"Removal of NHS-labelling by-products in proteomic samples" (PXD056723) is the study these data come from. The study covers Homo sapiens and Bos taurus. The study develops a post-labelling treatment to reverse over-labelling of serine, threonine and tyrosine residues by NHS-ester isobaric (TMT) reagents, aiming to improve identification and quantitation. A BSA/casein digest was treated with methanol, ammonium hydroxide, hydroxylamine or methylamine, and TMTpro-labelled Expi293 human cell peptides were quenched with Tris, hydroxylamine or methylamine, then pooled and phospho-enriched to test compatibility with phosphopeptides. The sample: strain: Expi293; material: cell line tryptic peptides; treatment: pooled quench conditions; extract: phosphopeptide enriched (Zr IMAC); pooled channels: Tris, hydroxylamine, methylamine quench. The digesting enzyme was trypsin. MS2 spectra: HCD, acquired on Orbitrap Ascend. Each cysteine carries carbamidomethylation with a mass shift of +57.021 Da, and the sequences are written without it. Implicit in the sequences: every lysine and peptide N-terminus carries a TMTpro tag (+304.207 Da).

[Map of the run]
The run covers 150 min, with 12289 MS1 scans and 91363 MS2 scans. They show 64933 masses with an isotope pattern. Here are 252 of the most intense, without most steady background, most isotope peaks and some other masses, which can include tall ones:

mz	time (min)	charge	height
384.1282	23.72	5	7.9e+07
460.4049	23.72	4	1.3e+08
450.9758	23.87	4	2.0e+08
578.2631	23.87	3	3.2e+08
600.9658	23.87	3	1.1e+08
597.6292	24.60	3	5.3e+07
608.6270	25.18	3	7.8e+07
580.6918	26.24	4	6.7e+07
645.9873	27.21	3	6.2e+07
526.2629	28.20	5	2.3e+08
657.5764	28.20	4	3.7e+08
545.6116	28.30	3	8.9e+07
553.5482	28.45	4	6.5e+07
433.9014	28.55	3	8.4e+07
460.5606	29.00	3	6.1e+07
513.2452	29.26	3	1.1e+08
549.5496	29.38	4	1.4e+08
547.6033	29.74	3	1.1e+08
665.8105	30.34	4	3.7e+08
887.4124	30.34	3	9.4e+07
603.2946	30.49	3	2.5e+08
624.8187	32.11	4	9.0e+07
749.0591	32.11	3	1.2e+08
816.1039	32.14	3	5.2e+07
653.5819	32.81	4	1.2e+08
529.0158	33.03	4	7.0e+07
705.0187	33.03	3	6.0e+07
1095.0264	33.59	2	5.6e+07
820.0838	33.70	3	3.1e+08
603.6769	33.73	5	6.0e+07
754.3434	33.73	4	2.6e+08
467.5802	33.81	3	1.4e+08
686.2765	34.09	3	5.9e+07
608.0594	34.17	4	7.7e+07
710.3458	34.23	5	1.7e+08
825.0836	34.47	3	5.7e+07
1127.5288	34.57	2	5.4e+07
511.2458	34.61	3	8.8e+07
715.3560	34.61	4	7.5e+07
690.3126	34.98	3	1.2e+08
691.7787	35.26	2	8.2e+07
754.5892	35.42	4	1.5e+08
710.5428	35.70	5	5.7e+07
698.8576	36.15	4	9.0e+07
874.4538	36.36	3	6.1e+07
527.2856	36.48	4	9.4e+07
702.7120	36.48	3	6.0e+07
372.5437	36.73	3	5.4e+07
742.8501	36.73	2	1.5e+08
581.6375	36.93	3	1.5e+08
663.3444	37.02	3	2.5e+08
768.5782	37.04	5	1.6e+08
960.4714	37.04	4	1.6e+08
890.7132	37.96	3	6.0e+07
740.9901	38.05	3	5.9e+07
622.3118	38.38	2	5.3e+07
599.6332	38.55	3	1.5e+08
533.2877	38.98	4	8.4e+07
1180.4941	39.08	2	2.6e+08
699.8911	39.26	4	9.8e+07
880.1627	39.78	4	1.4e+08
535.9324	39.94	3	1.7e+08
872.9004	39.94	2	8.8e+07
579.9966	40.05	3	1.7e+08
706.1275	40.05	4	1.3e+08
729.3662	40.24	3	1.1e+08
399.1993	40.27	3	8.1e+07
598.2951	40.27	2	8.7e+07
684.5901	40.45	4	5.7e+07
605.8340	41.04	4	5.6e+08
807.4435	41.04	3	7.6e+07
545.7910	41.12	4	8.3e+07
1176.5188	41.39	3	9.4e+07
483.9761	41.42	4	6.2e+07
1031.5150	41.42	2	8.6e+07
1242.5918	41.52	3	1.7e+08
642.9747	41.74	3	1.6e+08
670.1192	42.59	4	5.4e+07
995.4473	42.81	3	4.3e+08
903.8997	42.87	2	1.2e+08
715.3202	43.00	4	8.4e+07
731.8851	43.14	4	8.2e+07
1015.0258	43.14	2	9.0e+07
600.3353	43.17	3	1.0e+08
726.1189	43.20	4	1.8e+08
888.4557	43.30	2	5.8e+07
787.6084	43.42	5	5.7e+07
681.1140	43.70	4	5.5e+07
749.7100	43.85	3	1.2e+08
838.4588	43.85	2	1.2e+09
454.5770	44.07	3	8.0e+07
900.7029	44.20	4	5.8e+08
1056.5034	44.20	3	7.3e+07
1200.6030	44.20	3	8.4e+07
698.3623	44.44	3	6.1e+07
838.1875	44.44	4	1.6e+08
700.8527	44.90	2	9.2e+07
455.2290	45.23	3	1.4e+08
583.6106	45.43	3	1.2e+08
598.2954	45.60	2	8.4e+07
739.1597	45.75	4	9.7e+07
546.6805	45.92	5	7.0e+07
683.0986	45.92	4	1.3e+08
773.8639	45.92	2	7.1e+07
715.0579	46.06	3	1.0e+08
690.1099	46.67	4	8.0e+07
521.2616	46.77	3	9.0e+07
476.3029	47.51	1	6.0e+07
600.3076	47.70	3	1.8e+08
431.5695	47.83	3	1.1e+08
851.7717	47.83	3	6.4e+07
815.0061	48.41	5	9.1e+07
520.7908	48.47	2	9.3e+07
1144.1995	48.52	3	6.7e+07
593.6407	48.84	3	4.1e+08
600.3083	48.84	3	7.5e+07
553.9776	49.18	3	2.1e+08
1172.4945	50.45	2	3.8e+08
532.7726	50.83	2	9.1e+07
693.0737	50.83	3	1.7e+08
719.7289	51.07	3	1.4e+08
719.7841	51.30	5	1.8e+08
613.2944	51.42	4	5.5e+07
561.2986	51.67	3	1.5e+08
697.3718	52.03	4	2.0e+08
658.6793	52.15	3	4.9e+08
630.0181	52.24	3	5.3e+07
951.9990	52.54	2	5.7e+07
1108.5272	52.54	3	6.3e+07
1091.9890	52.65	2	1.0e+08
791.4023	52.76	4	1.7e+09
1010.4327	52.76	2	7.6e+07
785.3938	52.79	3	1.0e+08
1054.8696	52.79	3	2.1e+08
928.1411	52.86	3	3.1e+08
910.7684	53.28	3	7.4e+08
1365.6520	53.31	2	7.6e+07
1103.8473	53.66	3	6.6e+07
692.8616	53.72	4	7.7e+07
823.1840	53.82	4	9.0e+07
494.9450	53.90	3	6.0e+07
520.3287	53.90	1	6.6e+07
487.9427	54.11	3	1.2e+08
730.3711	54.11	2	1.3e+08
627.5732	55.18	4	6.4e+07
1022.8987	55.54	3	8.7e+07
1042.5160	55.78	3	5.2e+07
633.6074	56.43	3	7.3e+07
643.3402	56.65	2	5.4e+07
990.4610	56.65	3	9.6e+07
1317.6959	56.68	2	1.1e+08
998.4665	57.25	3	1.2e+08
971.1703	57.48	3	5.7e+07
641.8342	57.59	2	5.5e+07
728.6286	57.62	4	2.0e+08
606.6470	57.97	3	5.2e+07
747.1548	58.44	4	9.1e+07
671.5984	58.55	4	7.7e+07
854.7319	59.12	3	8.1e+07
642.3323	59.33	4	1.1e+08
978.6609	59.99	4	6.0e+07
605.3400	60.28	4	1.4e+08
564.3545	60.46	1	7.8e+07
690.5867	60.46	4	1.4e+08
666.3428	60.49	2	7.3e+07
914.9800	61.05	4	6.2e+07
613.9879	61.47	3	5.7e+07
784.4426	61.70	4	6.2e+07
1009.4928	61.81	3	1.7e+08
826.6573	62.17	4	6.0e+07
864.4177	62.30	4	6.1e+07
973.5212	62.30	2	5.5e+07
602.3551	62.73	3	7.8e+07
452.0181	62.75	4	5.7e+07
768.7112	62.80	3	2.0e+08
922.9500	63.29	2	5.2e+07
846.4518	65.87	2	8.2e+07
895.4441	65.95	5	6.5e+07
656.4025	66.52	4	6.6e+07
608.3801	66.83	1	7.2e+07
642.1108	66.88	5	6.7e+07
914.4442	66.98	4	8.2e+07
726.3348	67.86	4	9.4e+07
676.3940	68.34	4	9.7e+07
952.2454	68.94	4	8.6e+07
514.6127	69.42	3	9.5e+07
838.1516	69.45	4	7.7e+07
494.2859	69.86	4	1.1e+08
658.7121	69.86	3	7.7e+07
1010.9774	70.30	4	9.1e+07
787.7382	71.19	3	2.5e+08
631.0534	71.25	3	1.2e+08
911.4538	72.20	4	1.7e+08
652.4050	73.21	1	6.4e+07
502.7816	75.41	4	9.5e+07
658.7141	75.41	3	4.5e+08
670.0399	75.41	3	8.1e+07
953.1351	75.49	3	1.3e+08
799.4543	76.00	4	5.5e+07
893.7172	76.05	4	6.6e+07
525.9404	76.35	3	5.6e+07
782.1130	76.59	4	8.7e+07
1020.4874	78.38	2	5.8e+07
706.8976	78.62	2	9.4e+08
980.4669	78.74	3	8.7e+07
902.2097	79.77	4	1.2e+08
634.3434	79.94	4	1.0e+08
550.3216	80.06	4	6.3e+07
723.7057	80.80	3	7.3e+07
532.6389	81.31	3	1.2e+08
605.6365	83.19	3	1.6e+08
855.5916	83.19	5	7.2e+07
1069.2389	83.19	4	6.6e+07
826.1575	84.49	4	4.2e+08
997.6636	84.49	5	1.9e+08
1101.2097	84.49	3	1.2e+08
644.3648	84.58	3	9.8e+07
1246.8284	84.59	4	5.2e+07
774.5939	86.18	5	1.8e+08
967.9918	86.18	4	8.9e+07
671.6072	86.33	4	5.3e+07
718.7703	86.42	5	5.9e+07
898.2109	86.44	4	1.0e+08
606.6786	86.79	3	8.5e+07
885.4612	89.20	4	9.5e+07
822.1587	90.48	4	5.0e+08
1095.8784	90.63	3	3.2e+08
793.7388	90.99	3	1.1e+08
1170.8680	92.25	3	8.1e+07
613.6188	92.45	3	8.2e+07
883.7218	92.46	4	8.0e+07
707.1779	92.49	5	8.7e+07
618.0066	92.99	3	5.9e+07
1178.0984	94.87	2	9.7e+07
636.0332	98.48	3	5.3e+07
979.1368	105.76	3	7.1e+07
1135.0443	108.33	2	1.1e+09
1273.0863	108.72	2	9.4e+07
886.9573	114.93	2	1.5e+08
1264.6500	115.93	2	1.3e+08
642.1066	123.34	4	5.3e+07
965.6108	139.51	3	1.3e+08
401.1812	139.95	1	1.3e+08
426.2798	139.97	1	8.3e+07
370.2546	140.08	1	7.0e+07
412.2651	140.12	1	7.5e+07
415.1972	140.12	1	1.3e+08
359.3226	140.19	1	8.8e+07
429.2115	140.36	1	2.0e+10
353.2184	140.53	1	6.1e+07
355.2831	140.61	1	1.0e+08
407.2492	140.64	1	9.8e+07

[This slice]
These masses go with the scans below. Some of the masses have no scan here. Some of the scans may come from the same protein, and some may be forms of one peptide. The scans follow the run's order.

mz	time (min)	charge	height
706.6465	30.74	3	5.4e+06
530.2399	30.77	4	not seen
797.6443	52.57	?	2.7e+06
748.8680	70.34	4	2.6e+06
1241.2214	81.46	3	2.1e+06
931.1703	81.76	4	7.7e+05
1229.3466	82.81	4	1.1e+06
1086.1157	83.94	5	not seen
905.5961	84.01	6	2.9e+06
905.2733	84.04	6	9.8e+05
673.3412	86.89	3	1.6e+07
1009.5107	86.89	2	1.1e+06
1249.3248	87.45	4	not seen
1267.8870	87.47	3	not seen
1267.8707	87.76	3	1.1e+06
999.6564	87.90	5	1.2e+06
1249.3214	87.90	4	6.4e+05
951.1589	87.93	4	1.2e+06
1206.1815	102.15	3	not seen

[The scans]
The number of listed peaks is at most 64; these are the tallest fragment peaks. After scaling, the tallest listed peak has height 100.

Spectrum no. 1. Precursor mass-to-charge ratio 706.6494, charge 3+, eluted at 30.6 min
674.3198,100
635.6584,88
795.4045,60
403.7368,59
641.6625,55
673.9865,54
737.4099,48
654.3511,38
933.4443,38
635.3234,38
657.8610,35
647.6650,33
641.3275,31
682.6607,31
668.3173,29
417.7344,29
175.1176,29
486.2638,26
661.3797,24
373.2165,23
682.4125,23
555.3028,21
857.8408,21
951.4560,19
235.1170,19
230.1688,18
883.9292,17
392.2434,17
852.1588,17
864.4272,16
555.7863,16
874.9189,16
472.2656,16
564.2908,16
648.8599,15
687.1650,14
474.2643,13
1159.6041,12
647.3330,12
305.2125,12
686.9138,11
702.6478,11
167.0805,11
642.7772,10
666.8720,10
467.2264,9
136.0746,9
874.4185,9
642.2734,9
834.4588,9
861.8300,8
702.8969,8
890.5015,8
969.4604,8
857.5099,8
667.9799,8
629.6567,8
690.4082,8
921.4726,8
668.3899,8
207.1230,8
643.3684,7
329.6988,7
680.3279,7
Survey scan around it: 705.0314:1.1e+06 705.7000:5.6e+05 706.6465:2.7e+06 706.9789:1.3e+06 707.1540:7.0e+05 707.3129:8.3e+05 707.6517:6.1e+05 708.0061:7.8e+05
Ion assignments: imm Y 136.0746 | y1 175.1176 | tag ion 305.2125 | y3 373.2165 | b1 392.2434 | y4 474.2643 | b6-H3PO4^2 486.2638 | b2 555.3028 | y11^2 642.2734 | y11^2 13C 642.7772 | b3 668.3899 | prec-H3PO4^3 673.9865 | prec-H3PO4^3 13C 674.3198 | b4-H3PO4 737.4099 | y7 795.4045 | b5-H3PO4 834.4588 | y8-H3PO4 864.4272 | y9-H3PO4 951.4560
Call: SYIS(ph)PHSS(ph)PSHTPTR (prob. 0.98)
Source protein: Autophagy-related protein 2 homolog B (ATG2B, Q96BY7)

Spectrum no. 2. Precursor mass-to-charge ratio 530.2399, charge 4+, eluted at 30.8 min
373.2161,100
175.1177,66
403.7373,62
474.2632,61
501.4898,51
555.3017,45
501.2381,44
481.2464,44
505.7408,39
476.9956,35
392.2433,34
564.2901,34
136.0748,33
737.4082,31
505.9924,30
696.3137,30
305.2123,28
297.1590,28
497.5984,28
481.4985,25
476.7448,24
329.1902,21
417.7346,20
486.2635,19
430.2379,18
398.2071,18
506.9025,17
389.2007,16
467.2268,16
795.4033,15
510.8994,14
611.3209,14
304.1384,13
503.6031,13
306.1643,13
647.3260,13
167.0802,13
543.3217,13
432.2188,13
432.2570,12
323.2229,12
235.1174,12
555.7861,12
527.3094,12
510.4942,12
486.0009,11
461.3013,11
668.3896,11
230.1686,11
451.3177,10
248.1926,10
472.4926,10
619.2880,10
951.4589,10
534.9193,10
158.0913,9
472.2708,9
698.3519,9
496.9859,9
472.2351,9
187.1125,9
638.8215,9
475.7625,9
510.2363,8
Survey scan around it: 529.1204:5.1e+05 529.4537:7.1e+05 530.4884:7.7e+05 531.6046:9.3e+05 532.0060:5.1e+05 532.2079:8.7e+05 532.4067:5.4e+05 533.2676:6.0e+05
Same neutral mass as scan 1, in a different charge state and at about the same time. Recurring here: that scan's b1, b2, b3, y1, y3, y4 and y7.
Ion assignments: imm Y 136.0748 | y1-NH3 158.0913 | y1 175.1177 | y3^2 187.1125 | internal PH 235.1174 | y5-H2O^2 297.1590 | tag ion 305.2123 | y5^2 306.1643 | y3 373.2161 | y7-H2O^2 389.2007 | b1 392.2433 | y7^2 398.2071 | y4 474.2632 | b6-H3PO4^2 486.2635 | prec-H3PO4^4 505.7408 | prec-H3PO4^4 13C 505.9924 | a2 527.3094 | b2 555.3017 | y5 611.3209 | b3 668.3896 | y6 698.3519 | b4-H3PO4 737.4082 | y7 795.4033 | y9-H3PO4 951.4589
Call: SYIS(ph)PHSS(ph)PSHTPTR (prob. 0.70); alternatively SYIS(ph)PHS(ph)SPSHTPTR (prob. 0.25)
The peaks do not settle the modification site.
Source protein: Autophagy-related protein 2 homolog B (ATG2B, Q96BY7)

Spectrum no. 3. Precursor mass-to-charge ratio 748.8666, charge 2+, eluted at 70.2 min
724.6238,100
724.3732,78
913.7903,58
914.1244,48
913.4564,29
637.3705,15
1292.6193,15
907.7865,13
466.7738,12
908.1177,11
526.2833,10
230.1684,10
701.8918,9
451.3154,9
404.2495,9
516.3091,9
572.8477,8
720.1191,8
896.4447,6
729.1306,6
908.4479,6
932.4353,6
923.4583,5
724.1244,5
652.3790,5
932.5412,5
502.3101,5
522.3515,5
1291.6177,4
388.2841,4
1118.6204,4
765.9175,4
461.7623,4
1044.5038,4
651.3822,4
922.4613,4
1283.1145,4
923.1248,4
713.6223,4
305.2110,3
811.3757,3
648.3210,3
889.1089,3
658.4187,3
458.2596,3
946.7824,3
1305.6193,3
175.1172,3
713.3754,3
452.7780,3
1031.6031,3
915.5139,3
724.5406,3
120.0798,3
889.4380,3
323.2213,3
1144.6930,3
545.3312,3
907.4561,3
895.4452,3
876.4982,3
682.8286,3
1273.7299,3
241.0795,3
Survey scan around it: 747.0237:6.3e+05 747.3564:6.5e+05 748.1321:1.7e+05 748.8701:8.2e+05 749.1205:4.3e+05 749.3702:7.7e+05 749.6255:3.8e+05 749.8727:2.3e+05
Ion assignments: nothing assigned
Call: unassigned

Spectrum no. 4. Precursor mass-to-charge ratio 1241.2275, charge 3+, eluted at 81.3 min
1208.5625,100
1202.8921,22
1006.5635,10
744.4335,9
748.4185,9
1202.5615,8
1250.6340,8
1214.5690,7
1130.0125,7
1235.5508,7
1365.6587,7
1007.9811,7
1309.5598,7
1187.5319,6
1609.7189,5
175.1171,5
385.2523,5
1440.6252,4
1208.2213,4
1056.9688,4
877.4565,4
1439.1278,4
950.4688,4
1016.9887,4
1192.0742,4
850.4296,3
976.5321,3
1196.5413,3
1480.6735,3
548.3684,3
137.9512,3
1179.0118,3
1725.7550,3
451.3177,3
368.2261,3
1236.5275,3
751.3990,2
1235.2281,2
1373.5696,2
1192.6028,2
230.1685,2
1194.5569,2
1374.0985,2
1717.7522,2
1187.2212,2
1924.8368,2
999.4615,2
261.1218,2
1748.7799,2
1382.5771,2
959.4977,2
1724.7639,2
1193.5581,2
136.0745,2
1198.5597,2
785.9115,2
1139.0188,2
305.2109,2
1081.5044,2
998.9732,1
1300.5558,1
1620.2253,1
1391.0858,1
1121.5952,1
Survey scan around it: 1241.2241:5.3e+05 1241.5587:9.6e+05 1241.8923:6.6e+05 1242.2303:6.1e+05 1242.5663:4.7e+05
Ion assignments: imm Y 136.0745 | y1 175.1171 | internal PY 261.1218 | tag ion 305.2109 | y3-NH3 368.2261 | y3 385.2523 | y6 744.4335 | b4 748.4185 | b12^2 751.3990 | b13-H3PO4^2 785.9115 | b14-H3PO4^2 850.4296 | b5 877.4565 | b16-H3PO4^2 950.4688 | b6-NH3 959.4977 | b6 976.5321 | b16^2 999.4615 | y8 1006.5635 | b17-H3PO4^2 1007.9811 | b17^2 1056.9688 | y9 1121.5952 | b19-H3PO4^2 1130.0125 | b19^2 1179.0118 | b20-H3PO4^2 1187.5319 | prec-H3PO4^3 1208.5625 | prec-H2O^3 1235.2281 | prec-NH3^3 1235.5508 | b20^2 1236.5275 | y10 1250.6340 | b22-H3PO4^2 1309.5598 | y11 1365.6587 | y24^2 1373.5696 | y25-H3PO4^2 1374.0985 | b23-H3PO4^2 1391.0858 | b24-H3PO4^2 1440.6252 | y12 1480.6735 | y13 1609.7189 | b27-H3PO4^2 1620.2253 | b28^2 1717.7522 | y14 1724.7639 | y14 13C 1725.7550 | y16 1924.8368
Call: ARTDEVPAGGSRS(ph)EAEDEDDEDYVPYVPLR (prob. 0.85); alternatively ARTDEVPAGGS(ph)RSEAEDEDDEDYVPYVPLR (prob. 0.15)
The peaks do not settle the modification site.
Source protein: Probable ATP-dependent RNA helicase DDX41 (DDX41, Q9UJV9)

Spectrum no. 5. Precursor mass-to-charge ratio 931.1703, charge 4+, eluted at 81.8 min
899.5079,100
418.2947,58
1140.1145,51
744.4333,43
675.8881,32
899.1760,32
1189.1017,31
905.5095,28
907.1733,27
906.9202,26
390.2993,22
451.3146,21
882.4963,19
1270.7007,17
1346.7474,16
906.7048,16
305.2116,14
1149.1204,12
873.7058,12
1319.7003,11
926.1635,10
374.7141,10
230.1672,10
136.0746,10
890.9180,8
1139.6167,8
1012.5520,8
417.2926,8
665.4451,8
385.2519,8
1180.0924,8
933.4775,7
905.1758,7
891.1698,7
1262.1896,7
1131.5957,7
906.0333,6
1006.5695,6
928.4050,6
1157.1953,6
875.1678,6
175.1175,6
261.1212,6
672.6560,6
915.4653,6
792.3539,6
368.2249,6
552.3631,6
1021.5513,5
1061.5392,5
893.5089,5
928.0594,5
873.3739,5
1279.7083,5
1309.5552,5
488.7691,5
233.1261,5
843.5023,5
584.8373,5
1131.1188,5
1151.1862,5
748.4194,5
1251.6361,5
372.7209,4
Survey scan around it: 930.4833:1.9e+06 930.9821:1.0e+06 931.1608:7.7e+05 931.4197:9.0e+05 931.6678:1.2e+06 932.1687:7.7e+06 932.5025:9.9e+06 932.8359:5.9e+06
Ion assignments: imm Y 136.0746 | y1 175.1175 | tag ion 305.2116 | y3-NH3 368.2249 | y6^2 372.7209 | b4^2 374.7141 | y3 385.2519 | b6^2 488.7691 | y6 744.4333 | b4 748.4194 | y7 843.5023 | b22^3 906.0333 | y8 1006.5695 | b22-H3PO4^2 1309.5552
Call: ARTDEVPAGGSRS(ph)EAEDEDDEDYVPYVPLR (prob. 0.30); alternatively ARTDEVPAGGS(ph)RSEAEDEDDEDYVPYVPLR (prob. 0.30)
The peaks do not settle the modification site.
Source protein: Probable ATP-dependent RNA helicase DDX41 (DDX41, Q9UJV9), if the peptide is right

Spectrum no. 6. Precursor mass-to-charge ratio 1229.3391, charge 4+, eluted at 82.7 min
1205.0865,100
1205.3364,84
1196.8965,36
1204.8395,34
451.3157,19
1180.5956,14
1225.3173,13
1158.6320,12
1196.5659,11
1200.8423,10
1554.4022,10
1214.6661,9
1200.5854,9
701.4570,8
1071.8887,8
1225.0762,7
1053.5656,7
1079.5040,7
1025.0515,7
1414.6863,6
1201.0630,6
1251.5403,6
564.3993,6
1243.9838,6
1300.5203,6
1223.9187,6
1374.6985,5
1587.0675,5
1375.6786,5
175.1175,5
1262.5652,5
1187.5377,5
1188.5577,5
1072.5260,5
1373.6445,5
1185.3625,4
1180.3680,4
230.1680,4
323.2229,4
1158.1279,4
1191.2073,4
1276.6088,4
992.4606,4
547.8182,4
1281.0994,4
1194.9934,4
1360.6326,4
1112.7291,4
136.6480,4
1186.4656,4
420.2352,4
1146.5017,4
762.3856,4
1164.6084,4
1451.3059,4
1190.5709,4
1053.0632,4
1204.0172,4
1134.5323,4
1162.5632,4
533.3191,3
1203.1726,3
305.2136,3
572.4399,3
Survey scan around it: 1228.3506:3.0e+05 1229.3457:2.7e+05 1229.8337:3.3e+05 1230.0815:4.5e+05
Ion assignments: tag ion 305.2136 | y1 451.3157 | y6^2 547.8182 | y2 564.3993 | y3 701.4570 | b5 762.3856 | y16^2 1053.0632 | y16^2 13C 1053.5656 | y18^2 1158.1279 | b19^2 1186.4656 | b20-H3PO4^2 1194.9934 | prec-H3PO4^4 1204.8395 | prec-H3PO4^4 13C 1205.0865 | prec-H3PO4^4 13C2 1205.3364 | y19^2 1214.6661 | prec-NH3^4 1225.0762 | prec-NH3^4 13C 1225.3173 | b20^2 1243.9838 | b21-H3PO4^2 1251.5403 | b9 1262.5652 | b21^2 1300.5203
Call: GAAEEEQQDS(ph)GSEPRGDEDDIPLGPQSNVSLLDQHQHLK (prob. 0.45); alternatively GAAEEEQQDSGS(ph)EPRGDEDDIPLGPQSNVSLLDQHQHLK (prob. 0.45)
The peaks do not settle the modification site.
Source protein: Probable ATP-dependent RNA helicase DDX41 (DDX41, Q9UJV9)

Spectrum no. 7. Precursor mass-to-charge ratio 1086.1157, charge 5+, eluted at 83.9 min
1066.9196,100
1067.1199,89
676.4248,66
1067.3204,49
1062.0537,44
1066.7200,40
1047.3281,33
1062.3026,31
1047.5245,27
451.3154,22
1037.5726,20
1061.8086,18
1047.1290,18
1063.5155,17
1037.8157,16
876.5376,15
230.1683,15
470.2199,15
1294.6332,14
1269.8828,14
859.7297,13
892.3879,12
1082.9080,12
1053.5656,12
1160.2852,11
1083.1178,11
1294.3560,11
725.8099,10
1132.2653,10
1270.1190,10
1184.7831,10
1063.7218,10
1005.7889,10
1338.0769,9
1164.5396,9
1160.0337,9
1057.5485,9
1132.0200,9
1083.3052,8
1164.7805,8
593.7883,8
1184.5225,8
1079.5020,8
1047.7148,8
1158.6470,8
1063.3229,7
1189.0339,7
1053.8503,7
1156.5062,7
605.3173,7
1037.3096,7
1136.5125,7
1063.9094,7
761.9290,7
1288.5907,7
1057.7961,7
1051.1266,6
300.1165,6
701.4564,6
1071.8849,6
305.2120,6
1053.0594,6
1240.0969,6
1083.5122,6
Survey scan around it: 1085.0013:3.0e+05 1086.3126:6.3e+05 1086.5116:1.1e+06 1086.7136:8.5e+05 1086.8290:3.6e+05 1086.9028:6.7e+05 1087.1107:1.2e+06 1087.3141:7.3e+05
Ion assignments: tag ion 305.2120 | y1 451.3154 | y3 701.4564 | y10^2 761.9290 | y16^2 1053.0594 | y16^2 13C 1053.5656
Call: KGAAEEEQQDS(ph)GS(ph)EPRGDEDDIPLGPQSNVSLLDQHQHLK (prob. 0.30); alternatively KGAAEEEQQDS(ph)GSEPRGDEDDIPLGPQS(ph)NVSLLDQHQHLK (prob. 0.10); alternatively SSCHFLFLYGVGCDVPSSGNTSQMSMDHDELLRTCAPGTSLRK (prob. 0.05); alternatively KGAAEEEQQDSGS(ph)EPRGDEDDIPLGPQS(ph)NVSLLDQHQHLK (prob. 0.05)
Source protein: Probable ATP-dependent RNA helicase DDX41 (DDX41, Q9UJV9), if the peptide is right

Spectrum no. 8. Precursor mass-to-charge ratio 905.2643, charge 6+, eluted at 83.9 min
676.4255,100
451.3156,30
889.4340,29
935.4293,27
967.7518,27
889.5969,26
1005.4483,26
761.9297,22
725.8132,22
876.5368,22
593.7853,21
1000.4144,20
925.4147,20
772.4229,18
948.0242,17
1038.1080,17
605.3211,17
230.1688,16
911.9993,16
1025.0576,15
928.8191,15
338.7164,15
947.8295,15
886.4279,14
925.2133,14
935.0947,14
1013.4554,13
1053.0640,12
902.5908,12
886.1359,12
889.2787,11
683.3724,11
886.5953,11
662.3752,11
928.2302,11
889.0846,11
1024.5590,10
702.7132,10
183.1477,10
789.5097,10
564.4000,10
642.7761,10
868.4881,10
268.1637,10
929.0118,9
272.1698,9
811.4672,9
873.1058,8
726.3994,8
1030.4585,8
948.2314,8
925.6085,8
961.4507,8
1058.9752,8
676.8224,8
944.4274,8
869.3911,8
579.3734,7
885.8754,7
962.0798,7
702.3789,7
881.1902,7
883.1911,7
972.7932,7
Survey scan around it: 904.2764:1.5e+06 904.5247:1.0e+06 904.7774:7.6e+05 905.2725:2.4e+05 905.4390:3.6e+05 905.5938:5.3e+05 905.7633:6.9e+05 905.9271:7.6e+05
Ion assignments: internal PLG 268.1637 | y1 451.3156 | y2 564.4000 | b7^2 662.3752 | y15^3 683.3724 | y16^3 702.3789 | y16^3 13C 702.7132 | b8^2 726.3994 | y10^2 761.9297 | y18^3 772.4229 | y11^2 811.4672 | y12^2 868.4881 | y13^2 911.9993 | b20^3 962.0798 | b21^3 1000.4144 | y15^2 1024.5590 | y15^2 13C 1025.0576 | b22^3 1038.1080 | y16^2 1053.0640 | b14-H3PO4^2 1058.9752
Call: KGAAEEEQQDS(ph)GS(ph)EPRGDEDDIPLGPQSNVSLLDQHQHLK (prob. 0.80)
Source protein: Probable ATP-dependent RNA helicase DDX41 (DDX41, Q9UJV9), if the peptide is right

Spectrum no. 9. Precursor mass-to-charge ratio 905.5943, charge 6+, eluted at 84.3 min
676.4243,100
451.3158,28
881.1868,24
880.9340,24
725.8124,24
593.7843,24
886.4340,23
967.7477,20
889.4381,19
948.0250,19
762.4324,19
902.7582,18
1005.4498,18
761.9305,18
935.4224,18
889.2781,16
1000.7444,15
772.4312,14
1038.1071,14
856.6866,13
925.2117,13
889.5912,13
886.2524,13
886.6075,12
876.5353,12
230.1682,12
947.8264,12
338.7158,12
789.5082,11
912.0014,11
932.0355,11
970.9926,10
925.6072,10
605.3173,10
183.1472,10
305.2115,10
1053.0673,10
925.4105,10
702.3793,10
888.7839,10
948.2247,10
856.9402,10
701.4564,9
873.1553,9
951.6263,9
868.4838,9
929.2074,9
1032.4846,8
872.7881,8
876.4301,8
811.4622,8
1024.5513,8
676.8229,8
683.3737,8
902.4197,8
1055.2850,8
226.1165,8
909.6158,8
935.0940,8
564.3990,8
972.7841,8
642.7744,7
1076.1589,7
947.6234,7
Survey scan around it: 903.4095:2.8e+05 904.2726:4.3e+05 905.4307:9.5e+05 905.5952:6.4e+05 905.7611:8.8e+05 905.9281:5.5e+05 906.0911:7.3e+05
Ion assignments: tag ion 305.2115 | y1 451.3158 | y2 564.3990 | y15^3 683.3737 | y3 701.4564 | y16^3 702.3793 | y10^2 761.9305 | y10^2 13C 762.4324 | y18^3 772.4312 | y11^2 811.4622 | y12^2 868.4838 | prec-NH3^6 902.4197 | y13^2 912.0014 | y15^2 1024.5513 | b22^3 1038.1071 | y16^2 1053.0673
Call: KGAAEEEQQDS(ph)GS(ph)EPRGDEDDIPLGPQSNVSLLDQHQHLK picked at isotope +2 (prob. 0.50); alternatively KGAAEEEQ(deam)QDS(ph)GS(ph)EPRGDEDDIPLGPQSNVSLLDQHQHLK picked at isotope +1 (prob. 0.15); alternatively KGAAEEEQQ(deam)DS(ph)GS(ph)EPRGDEDDIPLGPQSNVSLLDQHQHLK picked at isotope +1 (prob. 0.15)
Either deamidation, or the instrument picked a heavier isotope.
Source protein: Probable ATP-dependent RNA helicase DDX41 (DDX41, Q9UJV9), if the peptide is right

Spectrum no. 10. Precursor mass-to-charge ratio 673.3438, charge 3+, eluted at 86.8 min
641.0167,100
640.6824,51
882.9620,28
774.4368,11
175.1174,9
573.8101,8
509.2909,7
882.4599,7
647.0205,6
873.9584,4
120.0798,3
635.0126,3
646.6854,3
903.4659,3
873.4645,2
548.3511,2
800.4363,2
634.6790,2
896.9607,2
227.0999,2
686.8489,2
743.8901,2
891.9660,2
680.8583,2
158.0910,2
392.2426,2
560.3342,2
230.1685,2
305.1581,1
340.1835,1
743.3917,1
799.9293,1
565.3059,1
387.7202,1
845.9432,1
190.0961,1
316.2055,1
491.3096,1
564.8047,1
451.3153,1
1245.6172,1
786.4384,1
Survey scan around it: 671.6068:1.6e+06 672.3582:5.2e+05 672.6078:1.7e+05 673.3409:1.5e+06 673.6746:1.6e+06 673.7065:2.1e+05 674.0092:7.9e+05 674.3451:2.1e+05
Ion assignments: imm F 120.0798 | y1-NH3 158.0910 | y1 175.1174 | y2-NH3 305.1581 | internal PEL 340.1835 | b1 392.2426 | b2 491.3096 | y8^2 509.2909 | y4 548.3511 | b3-H3PO4 560.3342 | y9-H2O^2 564.8047 | y9-H2O^2 13C 565.3059 | y9^2 573.8101 | prec-H3PO4^3 640.6824 | prec-H3PO4^3 13C 641.0167 | y11^2 680.8583 | b10-H3PO4^2 686.8489 | b11-H3PO4^2 743.3917 | b11-H3PO4^2 13C 743.8901 | y6 774.4368 | b12-H3PO4^2 799.9293 | b12-H3PO4^2 13C 800.4363 | b13-H3PO4^2 873.4645 | b13-H3PO4^2 13C 873.9584 | b6-H3PO4 903.4659
Call: SVS(ph)VDESRPELIFR (prob. 0.99)
Source protein: Autophagy-related protein 2 homolog B (ATG2B, Q96BY7)

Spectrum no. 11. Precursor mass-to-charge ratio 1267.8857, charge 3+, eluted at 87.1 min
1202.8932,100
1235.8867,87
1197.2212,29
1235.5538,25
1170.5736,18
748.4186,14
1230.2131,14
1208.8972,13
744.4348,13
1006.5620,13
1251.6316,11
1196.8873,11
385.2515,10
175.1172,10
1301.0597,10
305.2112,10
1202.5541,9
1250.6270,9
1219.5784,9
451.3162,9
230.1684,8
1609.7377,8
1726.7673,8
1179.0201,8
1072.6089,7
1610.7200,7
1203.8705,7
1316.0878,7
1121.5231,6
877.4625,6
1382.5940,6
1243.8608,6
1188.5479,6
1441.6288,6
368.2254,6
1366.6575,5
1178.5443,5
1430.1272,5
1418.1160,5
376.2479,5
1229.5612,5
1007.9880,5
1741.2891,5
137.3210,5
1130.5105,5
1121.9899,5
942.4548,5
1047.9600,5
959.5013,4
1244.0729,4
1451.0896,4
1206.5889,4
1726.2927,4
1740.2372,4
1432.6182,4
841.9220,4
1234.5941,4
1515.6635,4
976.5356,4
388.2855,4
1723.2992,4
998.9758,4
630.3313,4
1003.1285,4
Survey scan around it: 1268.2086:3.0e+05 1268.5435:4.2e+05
Compared with scan 4, the neutral mass is about 79.97 Da heavier. Shared peaks include scan 4's b5, b6, y1, y3, y6, y8, y10 and y13.
Ion assignments: y1 175.1172 | tag ion 305.2112 | y3-NH3 368.2254 | b1 376.2479 | y3 385.2515 | y6 744.4348 | b4 748.4186 | b5 877.4625 | b6-NH3 959.5013 | b6 976.5356 | y8 1006.5620 | b17-H3PO4^2 1047.9600 | y10 1250.6270 | y10 13C 1251.6316 | y13 1609.7377
Call: ARTDEVPAGGS(ph)RS(ph)EAEDEDDEDYVPYVPLR (prob. 0.90)
Source protein: Probable ATP-dependent RNA helicase DDX41 (DDX41, Q9UJV9)

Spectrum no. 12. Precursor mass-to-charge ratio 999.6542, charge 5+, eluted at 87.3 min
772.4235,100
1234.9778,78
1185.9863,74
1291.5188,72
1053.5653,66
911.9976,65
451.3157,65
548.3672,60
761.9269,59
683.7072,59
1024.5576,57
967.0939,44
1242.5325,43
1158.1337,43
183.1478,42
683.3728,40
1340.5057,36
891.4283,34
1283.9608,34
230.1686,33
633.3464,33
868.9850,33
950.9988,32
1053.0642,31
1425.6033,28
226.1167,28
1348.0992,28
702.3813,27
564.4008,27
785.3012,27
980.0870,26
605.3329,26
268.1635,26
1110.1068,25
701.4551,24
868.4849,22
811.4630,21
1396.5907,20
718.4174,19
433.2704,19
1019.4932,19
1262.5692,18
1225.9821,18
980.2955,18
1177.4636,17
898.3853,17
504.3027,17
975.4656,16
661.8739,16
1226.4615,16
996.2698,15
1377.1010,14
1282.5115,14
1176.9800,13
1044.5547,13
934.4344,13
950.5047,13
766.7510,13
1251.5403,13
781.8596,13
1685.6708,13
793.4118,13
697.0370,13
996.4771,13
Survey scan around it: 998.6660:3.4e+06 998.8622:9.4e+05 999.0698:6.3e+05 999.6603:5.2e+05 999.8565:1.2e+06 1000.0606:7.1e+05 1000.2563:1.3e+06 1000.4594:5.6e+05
Ion assignments: internal PQ 226.1167 | internal PLG 268.1635 | b2 433.2704 | y1 451.3157 | b3 504.3027 | y2 564.4008 | y7^2 605.3329 | b4 633.3464 | y8^2 661.8739 | y15^3 683.3728 | y15^3 13C 683.7072 | y3 701.4551 | y16^3 702.3813 | y9^2 718.4174 | y10^2 761.9269 | y18^3 772.4235 | y11^2 811.4630 | y12^2 868.4849 | y12^2 13C 868.9850 | b6 891.4283 | y13^2 911.9976 | b7 1019.4932 | y15^2 1024.5576 | y16-NH3^2 1044.5547 | y16^2 1053.0642 | y16^2 13C 1053.5653 | y18^2 1158.1337 | b19-H3PO4^2 1177.4636 | b19^2 1226.4615 | b20-H3PO4^2 1234.9778 | b9 1262.5692 | b20^2 1283.9608 | b21-H3PO4^2 1291.5188 | b21^2 1340.5057 | b23-H3PO4^2 1396.5907
Call: GAAEEEQQDS(ph)GS(ph)EPRGDEDDIPLGPQSNVSLLDQHQHLK (prob. 0.99)
Source protein: Probable ATP-dependent RNA helicase DDX41 (DDX41, Q9UJV9)

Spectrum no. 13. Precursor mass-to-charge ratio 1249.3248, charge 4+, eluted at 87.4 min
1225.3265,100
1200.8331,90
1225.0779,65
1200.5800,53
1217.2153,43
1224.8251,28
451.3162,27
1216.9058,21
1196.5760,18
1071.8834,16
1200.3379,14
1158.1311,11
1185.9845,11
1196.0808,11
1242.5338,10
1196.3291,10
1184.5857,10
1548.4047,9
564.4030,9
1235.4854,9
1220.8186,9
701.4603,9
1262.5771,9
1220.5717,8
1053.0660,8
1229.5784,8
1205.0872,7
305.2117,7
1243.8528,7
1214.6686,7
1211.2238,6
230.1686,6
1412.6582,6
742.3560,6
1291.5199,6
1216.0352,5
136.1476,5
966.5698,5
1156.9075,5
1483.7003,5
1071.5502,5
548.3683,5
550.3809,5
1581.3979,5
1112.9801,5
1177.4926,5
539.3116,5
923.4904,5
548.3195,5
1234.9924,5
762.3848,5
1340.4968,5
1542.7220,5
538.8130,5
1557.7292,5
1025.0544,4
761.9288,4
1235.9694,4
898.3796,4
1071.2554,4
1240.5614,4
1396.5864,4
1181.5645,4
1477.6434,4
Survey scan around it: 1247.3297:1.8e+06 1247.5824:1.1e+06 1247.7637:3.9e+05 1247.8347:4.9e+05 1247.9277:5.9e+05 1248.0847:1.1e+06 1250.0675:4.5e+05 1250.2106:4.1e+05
The same neutral mass as scan 12, in a different charge state and at about the same time. Shared peaks include that scan's b9, b21^2, y1, y2, y3, y10^2, y16^2 and y18^2.
Ion assignments: tag ion 305.2117 | y1 451.3162 | y6-NH3^2 539.3116 | y2 564.4030 | y3 701.4603 | y10^2 761.9288 | b5 762.3848 | y5 966.5698 | y16^2 1053.0660 | y26^3 1071.5502 | y26^3 13C 1071.8834 | y18^2 1158.1311 | b19-H3PO4^2 1177.4926 | y19^2 1214.6686 | prec-H3PO4^4 1224.8251 | prec-H3PO4^4 13C 1225.0779 | prec-H3PO4^4 13C2 1225.3265 | b20-H3PO4^2 1234.9924 | b20-H3PO4^2 13C 1235.4854 | b9 1262.5771 | b21-H3PO4^2 1291.5199 | b21^2 1340.4968 | b23-H3PO4^2 1396.5864 | b37^3 1477.6434
Call: GAAEEEQQDS(ph)GS(ph)EPRGDEDDIPLGPQSNVSLLDQHQHLK (prob. 0.90)
Source protein: Probable ATP-dependent RNA helicase DDX41 (DDX41, Q9UJV9)

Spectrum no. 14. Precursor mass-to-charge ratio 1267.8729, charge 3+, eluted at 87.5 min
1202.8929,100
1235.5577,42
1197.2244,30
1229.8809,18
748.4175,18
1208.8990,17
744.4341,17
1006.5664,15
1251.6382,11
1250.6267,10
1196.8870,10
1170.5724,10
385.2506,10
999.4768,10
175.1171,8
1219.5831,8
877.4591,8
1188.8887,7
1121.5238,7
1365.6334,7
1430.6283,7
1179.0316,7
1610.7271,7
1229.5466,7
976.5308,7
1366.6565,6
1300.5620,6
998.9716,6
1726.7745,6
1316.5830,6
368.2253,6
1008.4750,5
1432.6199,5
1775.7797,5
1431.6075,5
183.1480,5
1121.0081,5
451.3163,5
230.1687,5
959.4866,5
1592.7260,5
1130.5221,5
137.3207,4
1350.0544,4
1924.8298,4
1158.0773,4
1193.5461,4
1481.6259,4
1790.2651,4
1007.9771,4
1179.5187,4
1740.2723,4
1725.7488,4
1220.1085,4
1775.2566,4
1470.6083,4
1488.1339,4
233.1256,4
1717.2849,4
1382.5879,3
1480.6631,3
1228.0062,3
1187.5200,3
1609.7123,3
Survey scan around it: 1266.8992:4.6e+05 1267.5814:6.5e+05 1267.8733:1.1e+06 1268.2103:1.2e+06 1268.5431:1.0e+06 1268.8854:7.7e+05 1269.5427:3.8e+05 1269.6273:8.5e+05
Same precursor as scan 11 and at about the same time. Recurring here: that scan's b5, b6, y1, y3, y6, y8, y10 and y13.
Ion assignments: y1 175.1171 | y3-NH3 368.2253 | y3 385.2506 | y6 744.4341 | b4 748.4175 | b5 877.4591 | b6-NH3 959.4866 | b6 976.5308 | y8 1006.5664 | y10 1250.6267 | y10 13C 1251.6382 | y11 1365.6334 | y12 1480.6631 | y13 1609.7123 | y16 1924.8298
Call: ARTDEVPAGGS(ph)RS(ph)EAEDEDDEDYVPYVPLR (prob. 0.90)
Source protein: Probable ATP-dependent RNA helicase DDX41 (DDX41, Q9UJV9)

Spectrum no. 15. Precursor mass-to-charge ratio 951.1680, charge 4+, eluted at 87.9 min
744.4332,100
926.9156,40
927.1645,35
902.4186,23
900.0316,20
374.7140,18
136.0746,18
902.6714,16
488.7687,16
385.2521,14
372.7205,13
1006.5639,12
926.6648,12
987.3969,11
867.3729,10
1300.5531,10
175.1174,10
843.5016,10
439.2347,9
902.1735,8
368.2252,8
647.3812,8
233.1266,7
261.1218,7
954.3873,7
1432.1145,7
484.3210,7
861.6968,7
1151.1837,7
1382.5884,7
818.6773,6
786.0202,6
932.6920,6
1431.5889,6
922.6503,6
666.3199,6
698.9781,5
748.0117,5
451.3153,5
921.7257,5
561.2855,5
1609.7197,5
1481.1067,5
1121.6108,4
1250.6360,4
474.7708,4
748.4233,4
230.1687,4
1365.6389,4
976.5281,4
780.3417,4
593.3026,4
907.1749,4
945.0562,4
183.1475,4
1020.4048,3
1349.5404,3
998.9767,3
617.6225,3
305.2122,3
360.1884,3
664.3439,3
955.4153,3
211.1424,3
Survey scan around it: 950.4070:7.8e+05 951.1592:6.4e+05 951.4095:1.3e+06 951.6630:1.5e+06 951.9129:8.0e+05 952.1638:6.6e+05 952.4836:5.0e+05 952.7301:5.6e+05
The same neutral mass as scan 11, at another charge. Recurring here: that scan's b4, b6, y1, y3, y6, y8, y10 and y13.
Ion assignments: imm Y 136.0746 | y1 175.1174 | internal PL-CO 183.1475 | internal PL 211.1424 | internal PY-CO 233.1266 | internal PY 261.1218 | tag ion 305.2122 | internal YVP 360.1884 | y3-NH3 368.2252 | y6^2 372.7205 | b4^2 374.7140 | y3 385.2521 | b5^2 439.2347 | y4 484.3210 | b6^2 488.7687 | y5 647.3812 | b11-H3PO4^2 664.3439 | y6 744.4332 | b4 748.4233 | y7 843.5016 | prec-H3PO4^4 926.6648 | prec-H3PO4^4 13C 926.9156 | prec-H3PO4^4 13C2 927.1645 | b22^3 932.6920 | b6 976.5281 | y8 1006.5639 | y10 1250.6360 | b22-H3PO4^2 1349.5404 | y13 1609.7197
Call: ARTDEVPAGGS(ph)RS(ph)EAEDEDDEDYVPYVPLR (prob. 0.90)
Source protein: Probable ATP-dependent RNA helicase DDX41 (DDX41, Q9UJV9)

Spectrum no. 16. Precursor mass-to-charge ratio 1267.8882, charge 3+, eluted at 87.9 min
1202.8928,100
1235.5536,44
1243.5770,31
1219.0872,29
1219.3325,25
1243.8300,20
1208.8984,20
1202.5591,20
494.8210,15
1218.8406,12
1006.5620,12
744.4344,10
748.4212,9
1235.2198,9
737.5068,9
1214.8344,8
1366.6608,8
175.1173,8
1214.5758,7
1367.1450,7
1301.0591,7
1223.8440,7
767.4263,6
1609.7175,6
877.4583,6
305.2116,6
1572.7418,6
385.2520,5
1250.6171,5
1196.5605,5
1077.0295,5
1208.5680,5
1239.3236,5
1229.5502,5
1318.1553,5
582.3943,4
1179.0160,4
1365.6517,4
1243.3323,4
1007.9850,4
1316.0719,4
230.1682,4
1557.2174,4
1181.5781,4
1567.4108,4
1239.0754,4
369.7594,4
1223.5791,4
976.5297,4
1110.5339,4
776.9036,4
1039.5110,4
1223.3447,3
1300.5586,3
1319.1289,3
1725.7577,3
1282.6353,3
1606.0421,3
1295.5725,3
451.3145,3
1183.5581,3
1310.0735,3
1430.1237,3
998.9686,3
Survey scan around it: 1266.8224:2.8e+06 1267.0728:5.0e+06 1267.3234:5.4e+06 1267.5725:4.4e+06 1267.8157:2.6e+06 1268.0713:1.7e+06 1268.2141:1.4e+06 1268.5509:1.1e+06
The same neutral mass as scan 15, at another charge and at about the same time. Recurring here: scan 15's b4, b6, y1, y3, y6, y8, y10 and y13.
Ion assignments: y1 175.1173 | tag ion 305.2116 | y3 385.2520 | y6 744.4344 | b4 748.4212 | b5 877.4583 | b6 976.5297 | y8 1006.5620 | prec-H3PO4^3 1235.2198 | y10 1250.6171 | y11 1365.6517 | y13 1609.7175
Call: ARTDEVPAGGS(ph)RS(ph)EAEDEDDEDYVPYVPLR (prob. 0.90)
Source protein: Probable ATP-dependent RNA helicase DDX41 (DDX41, Q9UJV9)

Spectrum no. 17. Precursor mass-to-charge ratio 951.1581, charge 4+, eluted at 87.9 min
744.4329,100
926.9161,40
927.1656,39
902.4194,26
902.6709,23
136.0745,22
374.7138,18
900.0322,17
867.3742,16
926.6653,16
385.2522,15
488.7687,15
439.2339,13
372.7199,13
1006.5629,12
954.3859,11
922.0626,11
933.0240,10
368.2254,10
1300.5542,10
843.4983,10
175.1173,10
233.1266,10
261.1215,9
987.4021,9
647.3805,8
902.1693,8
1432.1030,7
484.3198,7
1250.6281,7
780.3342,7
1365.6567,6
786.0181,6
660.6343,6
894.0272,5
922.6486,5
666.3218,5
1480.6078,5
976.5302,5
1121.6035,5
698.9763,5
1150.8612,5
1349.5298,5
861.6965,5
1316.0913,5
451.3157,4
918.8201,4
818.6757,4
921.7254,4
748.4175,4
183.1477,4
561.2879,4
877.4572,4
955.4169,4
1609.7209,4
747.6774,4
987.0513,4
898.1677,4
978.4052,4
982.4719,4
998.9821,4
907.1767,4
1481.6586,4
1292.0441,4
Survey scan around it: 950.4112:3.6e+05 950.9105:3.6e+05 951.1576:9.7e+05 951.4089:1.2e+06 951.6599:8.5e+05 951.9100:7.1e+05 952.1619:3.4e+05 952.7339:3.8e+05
Same neutral mass as scan 14, in a different charge state and at about the same time. The peaks in common include that scan's b6, y1, y3, y6, y8, y10, y11 and y13.
Ion assignments: imm Y 136.0745 | y1 175.1173 | internal PY-CO 233.1266 | internal PY 261.1215 | y3-NH3 368.2254 | y6^2 372.7199 | b4^2 374.7138 | y3 385.2522 | b5^2 439.2339 | y4 484.3198 | b6^2 488.7687 | y5 647.3805 | y6 744.4329 | b4 748.4175 | y7 843.4983 | b5 877.4572 | prec-H3PO4^4 926.6653 | prec-H3PO4^4 13C 926.9161 | prec-H3PO4^4 13C2 927.1656 | b6 976.5302 | b23^3 987.0513 | y8 1006.5629 | y10 1250.6281 | y11 1365.6567 | b24-H3PO4^2 1480.6078 | y13 1609.7209
Call: ARTDEVPAGGS(ph)RS(ph)EAEDEDDEDYVPYVPLR (prob. 0.90)
Source protein: Probable ATP-dependent RNA helicase DDX41 (DDX41, Q9UJV9)

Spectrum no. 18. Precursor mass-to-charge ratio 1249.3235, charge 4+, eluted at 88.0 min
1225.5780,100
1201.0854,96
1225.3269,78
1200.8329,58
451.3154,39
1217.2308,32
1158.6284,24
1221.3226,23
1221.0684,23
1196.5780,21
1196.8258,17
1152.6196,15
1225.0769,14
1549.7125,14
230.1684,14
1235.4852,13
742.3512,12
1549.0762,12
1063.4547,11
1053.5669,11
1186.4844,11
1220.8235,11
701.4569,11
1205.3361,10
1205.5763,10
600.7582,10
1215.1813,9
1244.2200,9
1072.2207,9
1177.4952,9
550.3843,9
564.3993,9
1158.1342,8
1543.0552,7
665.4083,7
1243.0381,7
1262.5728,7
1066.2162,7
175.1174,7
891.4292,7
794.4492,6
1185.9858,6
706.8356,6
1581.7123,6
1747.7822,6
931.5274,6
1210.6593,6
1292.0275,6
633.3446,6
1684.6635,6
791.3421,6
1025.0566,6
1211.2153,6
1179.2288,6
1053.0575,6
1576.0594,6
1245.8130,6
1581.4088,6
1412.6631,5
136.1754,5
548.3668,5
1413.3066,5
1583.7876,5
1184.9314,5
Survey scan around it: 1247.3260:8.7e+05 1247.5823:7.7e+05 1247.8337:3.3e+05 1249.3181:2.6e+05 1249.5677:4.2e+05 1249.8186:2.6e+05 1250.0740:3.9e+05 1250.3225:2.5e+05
Same precursor as scan 13. Shared peaks include that scan's b9, y1, y2, y3, y16^2 and y18^2.
Ion assignments: y1 451.3154 | y2 564.3993 | b4 633.3446 | y3 701.4569 | b6 891.4292 | y16^2 1053.0575 | y16^2 13C 1053.5669 | y18^2 1158.1342 | b9 1262.5728 | b13-H3PO4 1684.6635
Call: GAAEEEQQDS(ph)GS(ph)EPRGDEDDIPLGPQSNVSLLDQHQHLK (prob. 0.60); alternatively GAAEEEQQDS(ph)GSEPRGDEDDIPLGPQSNVS(ph)LLDQHQHLK (prob. 0.05); alternatively GAAEEEQQDS(ph)GSEPRGDEDDIPLGPQS(ph)NVSLLDQHQHLK (prob. 0.05); alternatively GAAEEEQQDSGS(ph)EPRGDEDDIPLGPQSNVS(ph)LLDQHQHLK (prob. 0.05)
The peaks do not settle the modification site.
Source protein: Probable ATP-dependent RNA helicase DDX41 (DDX41, Q9UJV9), if the peptide is right

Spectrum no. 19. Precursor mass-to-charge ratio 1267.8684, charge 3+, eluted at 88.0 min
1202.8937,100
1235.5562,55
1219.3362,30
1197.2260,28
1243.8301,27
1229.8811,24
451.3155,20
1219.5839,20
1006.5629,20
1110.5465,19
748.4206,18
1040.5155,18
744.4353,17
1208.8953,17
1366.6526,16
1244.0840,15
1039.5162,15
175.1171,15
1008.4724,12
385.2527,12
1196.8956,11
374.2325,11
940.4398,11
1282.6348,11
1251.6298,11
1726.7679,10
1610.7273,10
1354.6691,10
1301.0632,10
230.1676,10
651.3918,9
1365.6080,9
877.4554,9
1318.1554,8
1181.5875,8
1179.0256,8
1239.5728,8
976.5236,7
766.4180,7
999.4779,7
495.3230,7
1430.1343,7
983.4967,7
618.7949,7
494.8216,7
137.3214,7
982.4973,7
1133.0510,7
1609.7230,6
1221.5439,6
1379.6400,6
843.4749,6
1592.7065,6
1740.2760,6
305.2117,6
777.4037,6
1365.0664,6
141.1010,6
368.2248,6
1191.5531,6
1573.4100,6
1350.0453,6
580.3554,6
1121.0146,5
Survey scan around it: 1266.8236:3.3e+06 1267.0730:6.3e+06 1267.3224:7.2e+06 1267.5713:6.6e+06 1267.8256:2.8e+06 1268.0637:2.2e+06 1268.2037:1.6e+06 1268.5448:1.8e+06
The same precursor as scan 14 and at about the same time. The peaks in common include that scan's b4, b5, b6, y1, y3, y6, y8 and y13.
Ion assignments: y1 175.1171 | tag ion 305.2117 | y3-NH3 368.2248 | y3 385.2527 | y6 744.4353 | b4 748.4206 | b5 877.4554 | b6 976.5236 | y8 1006.5629 | y13-NH3 1592.7065 | y13 1609.7230 | y13 13C 1610.7273
Call: ARTDEVPAGGS(ph)RS(ph)EAEDEDDEDYVPYVPLR (prob. 0.90)
Source protein: Probable ATP-dependent RNA helicase DDX41 (DDX41, Q9UJV9)

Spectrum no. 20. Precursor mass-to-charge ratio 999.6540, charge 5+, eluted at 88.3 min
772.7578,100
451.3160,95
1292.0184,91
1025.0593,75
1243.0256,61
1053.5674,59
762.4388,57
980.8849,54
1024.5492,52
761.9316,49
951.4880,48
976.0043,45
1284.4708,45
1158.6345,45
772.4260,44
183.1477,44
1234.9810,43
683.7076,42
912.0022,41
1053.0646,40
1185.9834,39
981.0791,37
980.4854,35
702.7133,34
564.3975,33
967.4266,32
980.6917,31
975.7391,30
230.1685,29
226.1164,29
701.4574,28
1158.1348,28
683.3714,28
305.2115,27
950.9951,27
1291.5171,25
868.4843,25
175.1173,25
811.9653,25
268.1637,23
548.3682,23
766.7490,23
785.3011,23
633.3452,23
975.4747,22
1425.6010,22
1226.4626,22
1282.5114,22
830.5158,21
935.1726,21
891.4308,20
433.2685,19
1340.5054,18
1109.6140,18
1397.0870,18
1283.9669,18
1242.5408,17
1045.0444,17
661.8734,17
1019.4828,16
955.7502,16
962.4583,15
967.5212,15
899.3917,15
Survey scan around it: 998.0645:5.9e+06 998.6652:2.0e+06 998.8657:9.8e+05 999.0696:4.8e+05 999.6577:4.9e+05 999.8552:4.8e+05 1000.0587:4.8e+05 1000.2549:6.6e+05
Same precursor as scan 12. The peaks in common include that scan's y10^2, y12^2, y13^2, y15^2, y15^3, y16^2, y18^2 and y18^3.
Ion assignments: internal PLG 268.1637 | tag ion 305.2115 | b2 433.2685 | y1 451.3160 | y2 564.3975 | b4 633.3452 | y8^2 661.8734 | y15^3 683.3714 | y15^3 13C 683.7076 | y3 701.4574 | y10^2 761.9316 | y10^2 13C 762.4388 | y18^3 772.4260 | y18^3 13C 772.7578 | y12^2 868.4843 | b6 891.4308 | y13^2 912.0022 | y14-NH3^2 967.5212 | b7 1019.4828 | y15^2 1024.5492 | y15^2 13C 1025.0593 | y16^2 1053.0646 | y16^2 13C 1053.5674 | y17^2 1109.6140 | y18^2 1158.1348 | y18^2 13C 1158.6345 | b19^2 1226.4626 | b20-H3PO4^2 1234.9810 | b20^2 1283.9669 | b20^2 13C 1284.4708 | b21-H3PO4^2 1291.5171 | b21^2 1340.5054
Call: GAAEEEQQDS(ph)GS(ph)EPRGDEDDIPLGPQSNVSLLDQHQHLK (prob. 0.90)
Source protein: Probable ATP-dependent RNA helicase DDX41 (DDX41, Q9UJV9)

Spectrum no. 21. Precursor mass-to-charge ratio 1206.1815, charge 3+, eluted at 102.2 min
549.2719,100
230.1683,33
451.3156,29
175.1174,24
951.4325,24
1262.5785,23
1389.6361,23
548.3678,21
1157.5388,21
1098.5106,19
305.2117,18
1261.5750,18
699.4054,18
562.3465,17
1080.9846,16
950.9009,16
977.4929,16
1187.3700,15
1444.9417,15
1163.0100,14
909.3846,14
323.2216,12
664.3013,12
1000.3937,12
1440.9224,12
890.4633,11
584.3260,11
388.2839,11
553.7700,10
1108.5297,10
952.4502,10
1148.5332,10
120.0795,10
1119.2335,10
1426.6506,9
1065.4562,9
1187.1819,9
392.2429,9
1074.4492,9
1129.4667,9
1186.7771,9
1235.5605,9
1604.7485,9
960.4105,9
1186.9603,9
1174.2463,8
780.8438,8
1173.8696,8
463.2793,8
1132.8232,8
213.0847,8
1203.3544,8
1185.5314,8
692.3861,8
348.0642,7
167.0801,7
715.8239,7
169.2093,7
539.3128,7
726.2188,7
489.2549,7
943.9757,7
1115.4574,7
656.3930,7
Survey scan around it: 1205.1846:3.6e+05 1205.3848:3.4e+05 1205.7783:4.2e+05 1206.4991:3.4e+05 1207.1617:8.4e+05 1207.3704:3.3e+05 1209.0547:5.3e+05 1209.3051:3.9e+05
Ion assignments: imm F 120.0795 | y1 175.1174 | tag ion 305.2117 | b1 392.2429 | b2 463.2793 | b6^2 489.2549 | y4 549.2719 | b7^2 553.7700 | b3 562.3465 | y5 664.3013 | b4 699.4054 | b6 977.4929 | y9 1098.5106 | b17-H3PO4^2 1129.4667 | y10 1261.5750 | y10 13C 1262.5785 | y11 1389.6361
Call: SAVHYDEES(ph)GS(ph)EEETLQYFSTVDPNYR (prob. 0.40); alternatively SAVHYDEES(ph)GSEEET(ph)LQYFSTVDPNYR (prob. 0.25); alternatively SAVHYDEESGS(ph)EEET(ph)LQYFSTVDPNYR (prob. 0.25)
The peaks do not settle the modification site.
Source protein: Autophagy-related protein 2 homolog B (ATG2B, Q96BY7)

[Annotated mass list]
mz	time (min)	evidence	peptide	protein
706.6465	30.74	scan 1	SYIS(ph)PHSS(ph)PSHTPTR	ATG2B
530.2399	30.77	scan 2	SYIS(ph)PHSS(ph)PSHTPTR (site uncertain)	ATG2B
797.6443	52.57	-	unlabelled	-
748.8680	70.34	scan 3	unlabelled	-
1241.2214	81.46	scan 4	ARTDEVPAGGSRS(ph)EAEDEDDEDYVPYVPLR (site uncertain)	DDX41
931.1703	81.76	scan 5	ARTDEVPAGGSRS(ph)EAEDEDDEDYVPYVPLR (only a guess)	DDX41, if the peptide is right
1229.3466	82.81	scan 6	GAAEEEQQDS(ph)GSEPRGDEDDIPLGPQSNVSLLDQHQHLK (site uncertain)	DDX41
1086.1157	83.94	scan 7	KGAAEEEQQDS(ph)GS(ph)EPRGDEDDIPLGPQSNVSLLDQHQHLK (only a guess)	DDX41, if the peptide is right
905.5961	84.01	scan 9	KGAAEEEQQDS(ph)GS(ph)EPRGDEDDIPLGPQSNVSLLDQHQHLK picked at isotope +2 (uncertain)	DDX41, if the peptide is right
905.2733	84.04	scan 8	KGAAEEEQQDS(ph)GS(ph)EPRGDEDDIPLGPQSNVSLLDQHQHLK (uncertain)	DDX41, if the peptide is right
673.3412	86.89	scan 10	SVS(ph)VDESRPELIFR	ATG2B
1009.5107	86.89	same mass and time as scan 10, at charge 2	SVS(ph)VDESRPELIFR	ATG2B
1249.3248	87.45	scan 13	GAAEEEQQDS(ph)GS(ph)EPRGDEDDIPLGPQSNVSLLDQHQHLK	DDX41
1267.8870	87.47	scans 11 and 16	ARTDEVPAGGS(ph)RS(ph)EAEDEDDEDYVPYVPLR	DDX41
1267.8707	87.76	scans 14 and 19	ARTDEVPAGGS(ph)RS(ph)EAEDEDDEDYVPYVPLR	DDX41
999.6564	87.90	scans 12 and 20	GAAEEEQQDS(ph)GS(ph)EPRGDEDDIPLGPQSNVSLLDQHQHLK	DDX41
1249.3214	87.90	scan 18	GAAEEEQQDS(ph)GS(ph)EPRGDEDDIPLGPQSNVSLLDQHQHLK (uncertain)	DDX41, if the peptide is right
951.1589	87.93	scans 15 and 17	ARTDEVPAGGS(ph)RS(ph)EAEDEDDEDYVPYVPLR	DDX41
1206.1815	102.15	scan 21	SAVHYDEES(ph)GS(ph)EEETLQYFSTVDPNYR (site uncertain)	ATG2B

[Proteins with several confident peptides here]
- Scans 1, 2, 10 and 21: 3 peptides of Autophagy-related protein 2 homolog B (ATG2B, Q96BY7). These scans cover residues 495-508, 1008-1034 and 1576-1590 of its 2078 residues.
- Scans 4, 6, 11, 12, 13, 14, 15, 16, 17, 19 and 20: 2 peptides of Probable ATP-dependent RNA helicase DDX41 (DDX41, Q9UJV9). These scans cover residues 11-40 and 57-95 of its 622 residues. Scans 5, 7, 8, 9 and 18 may belong here too.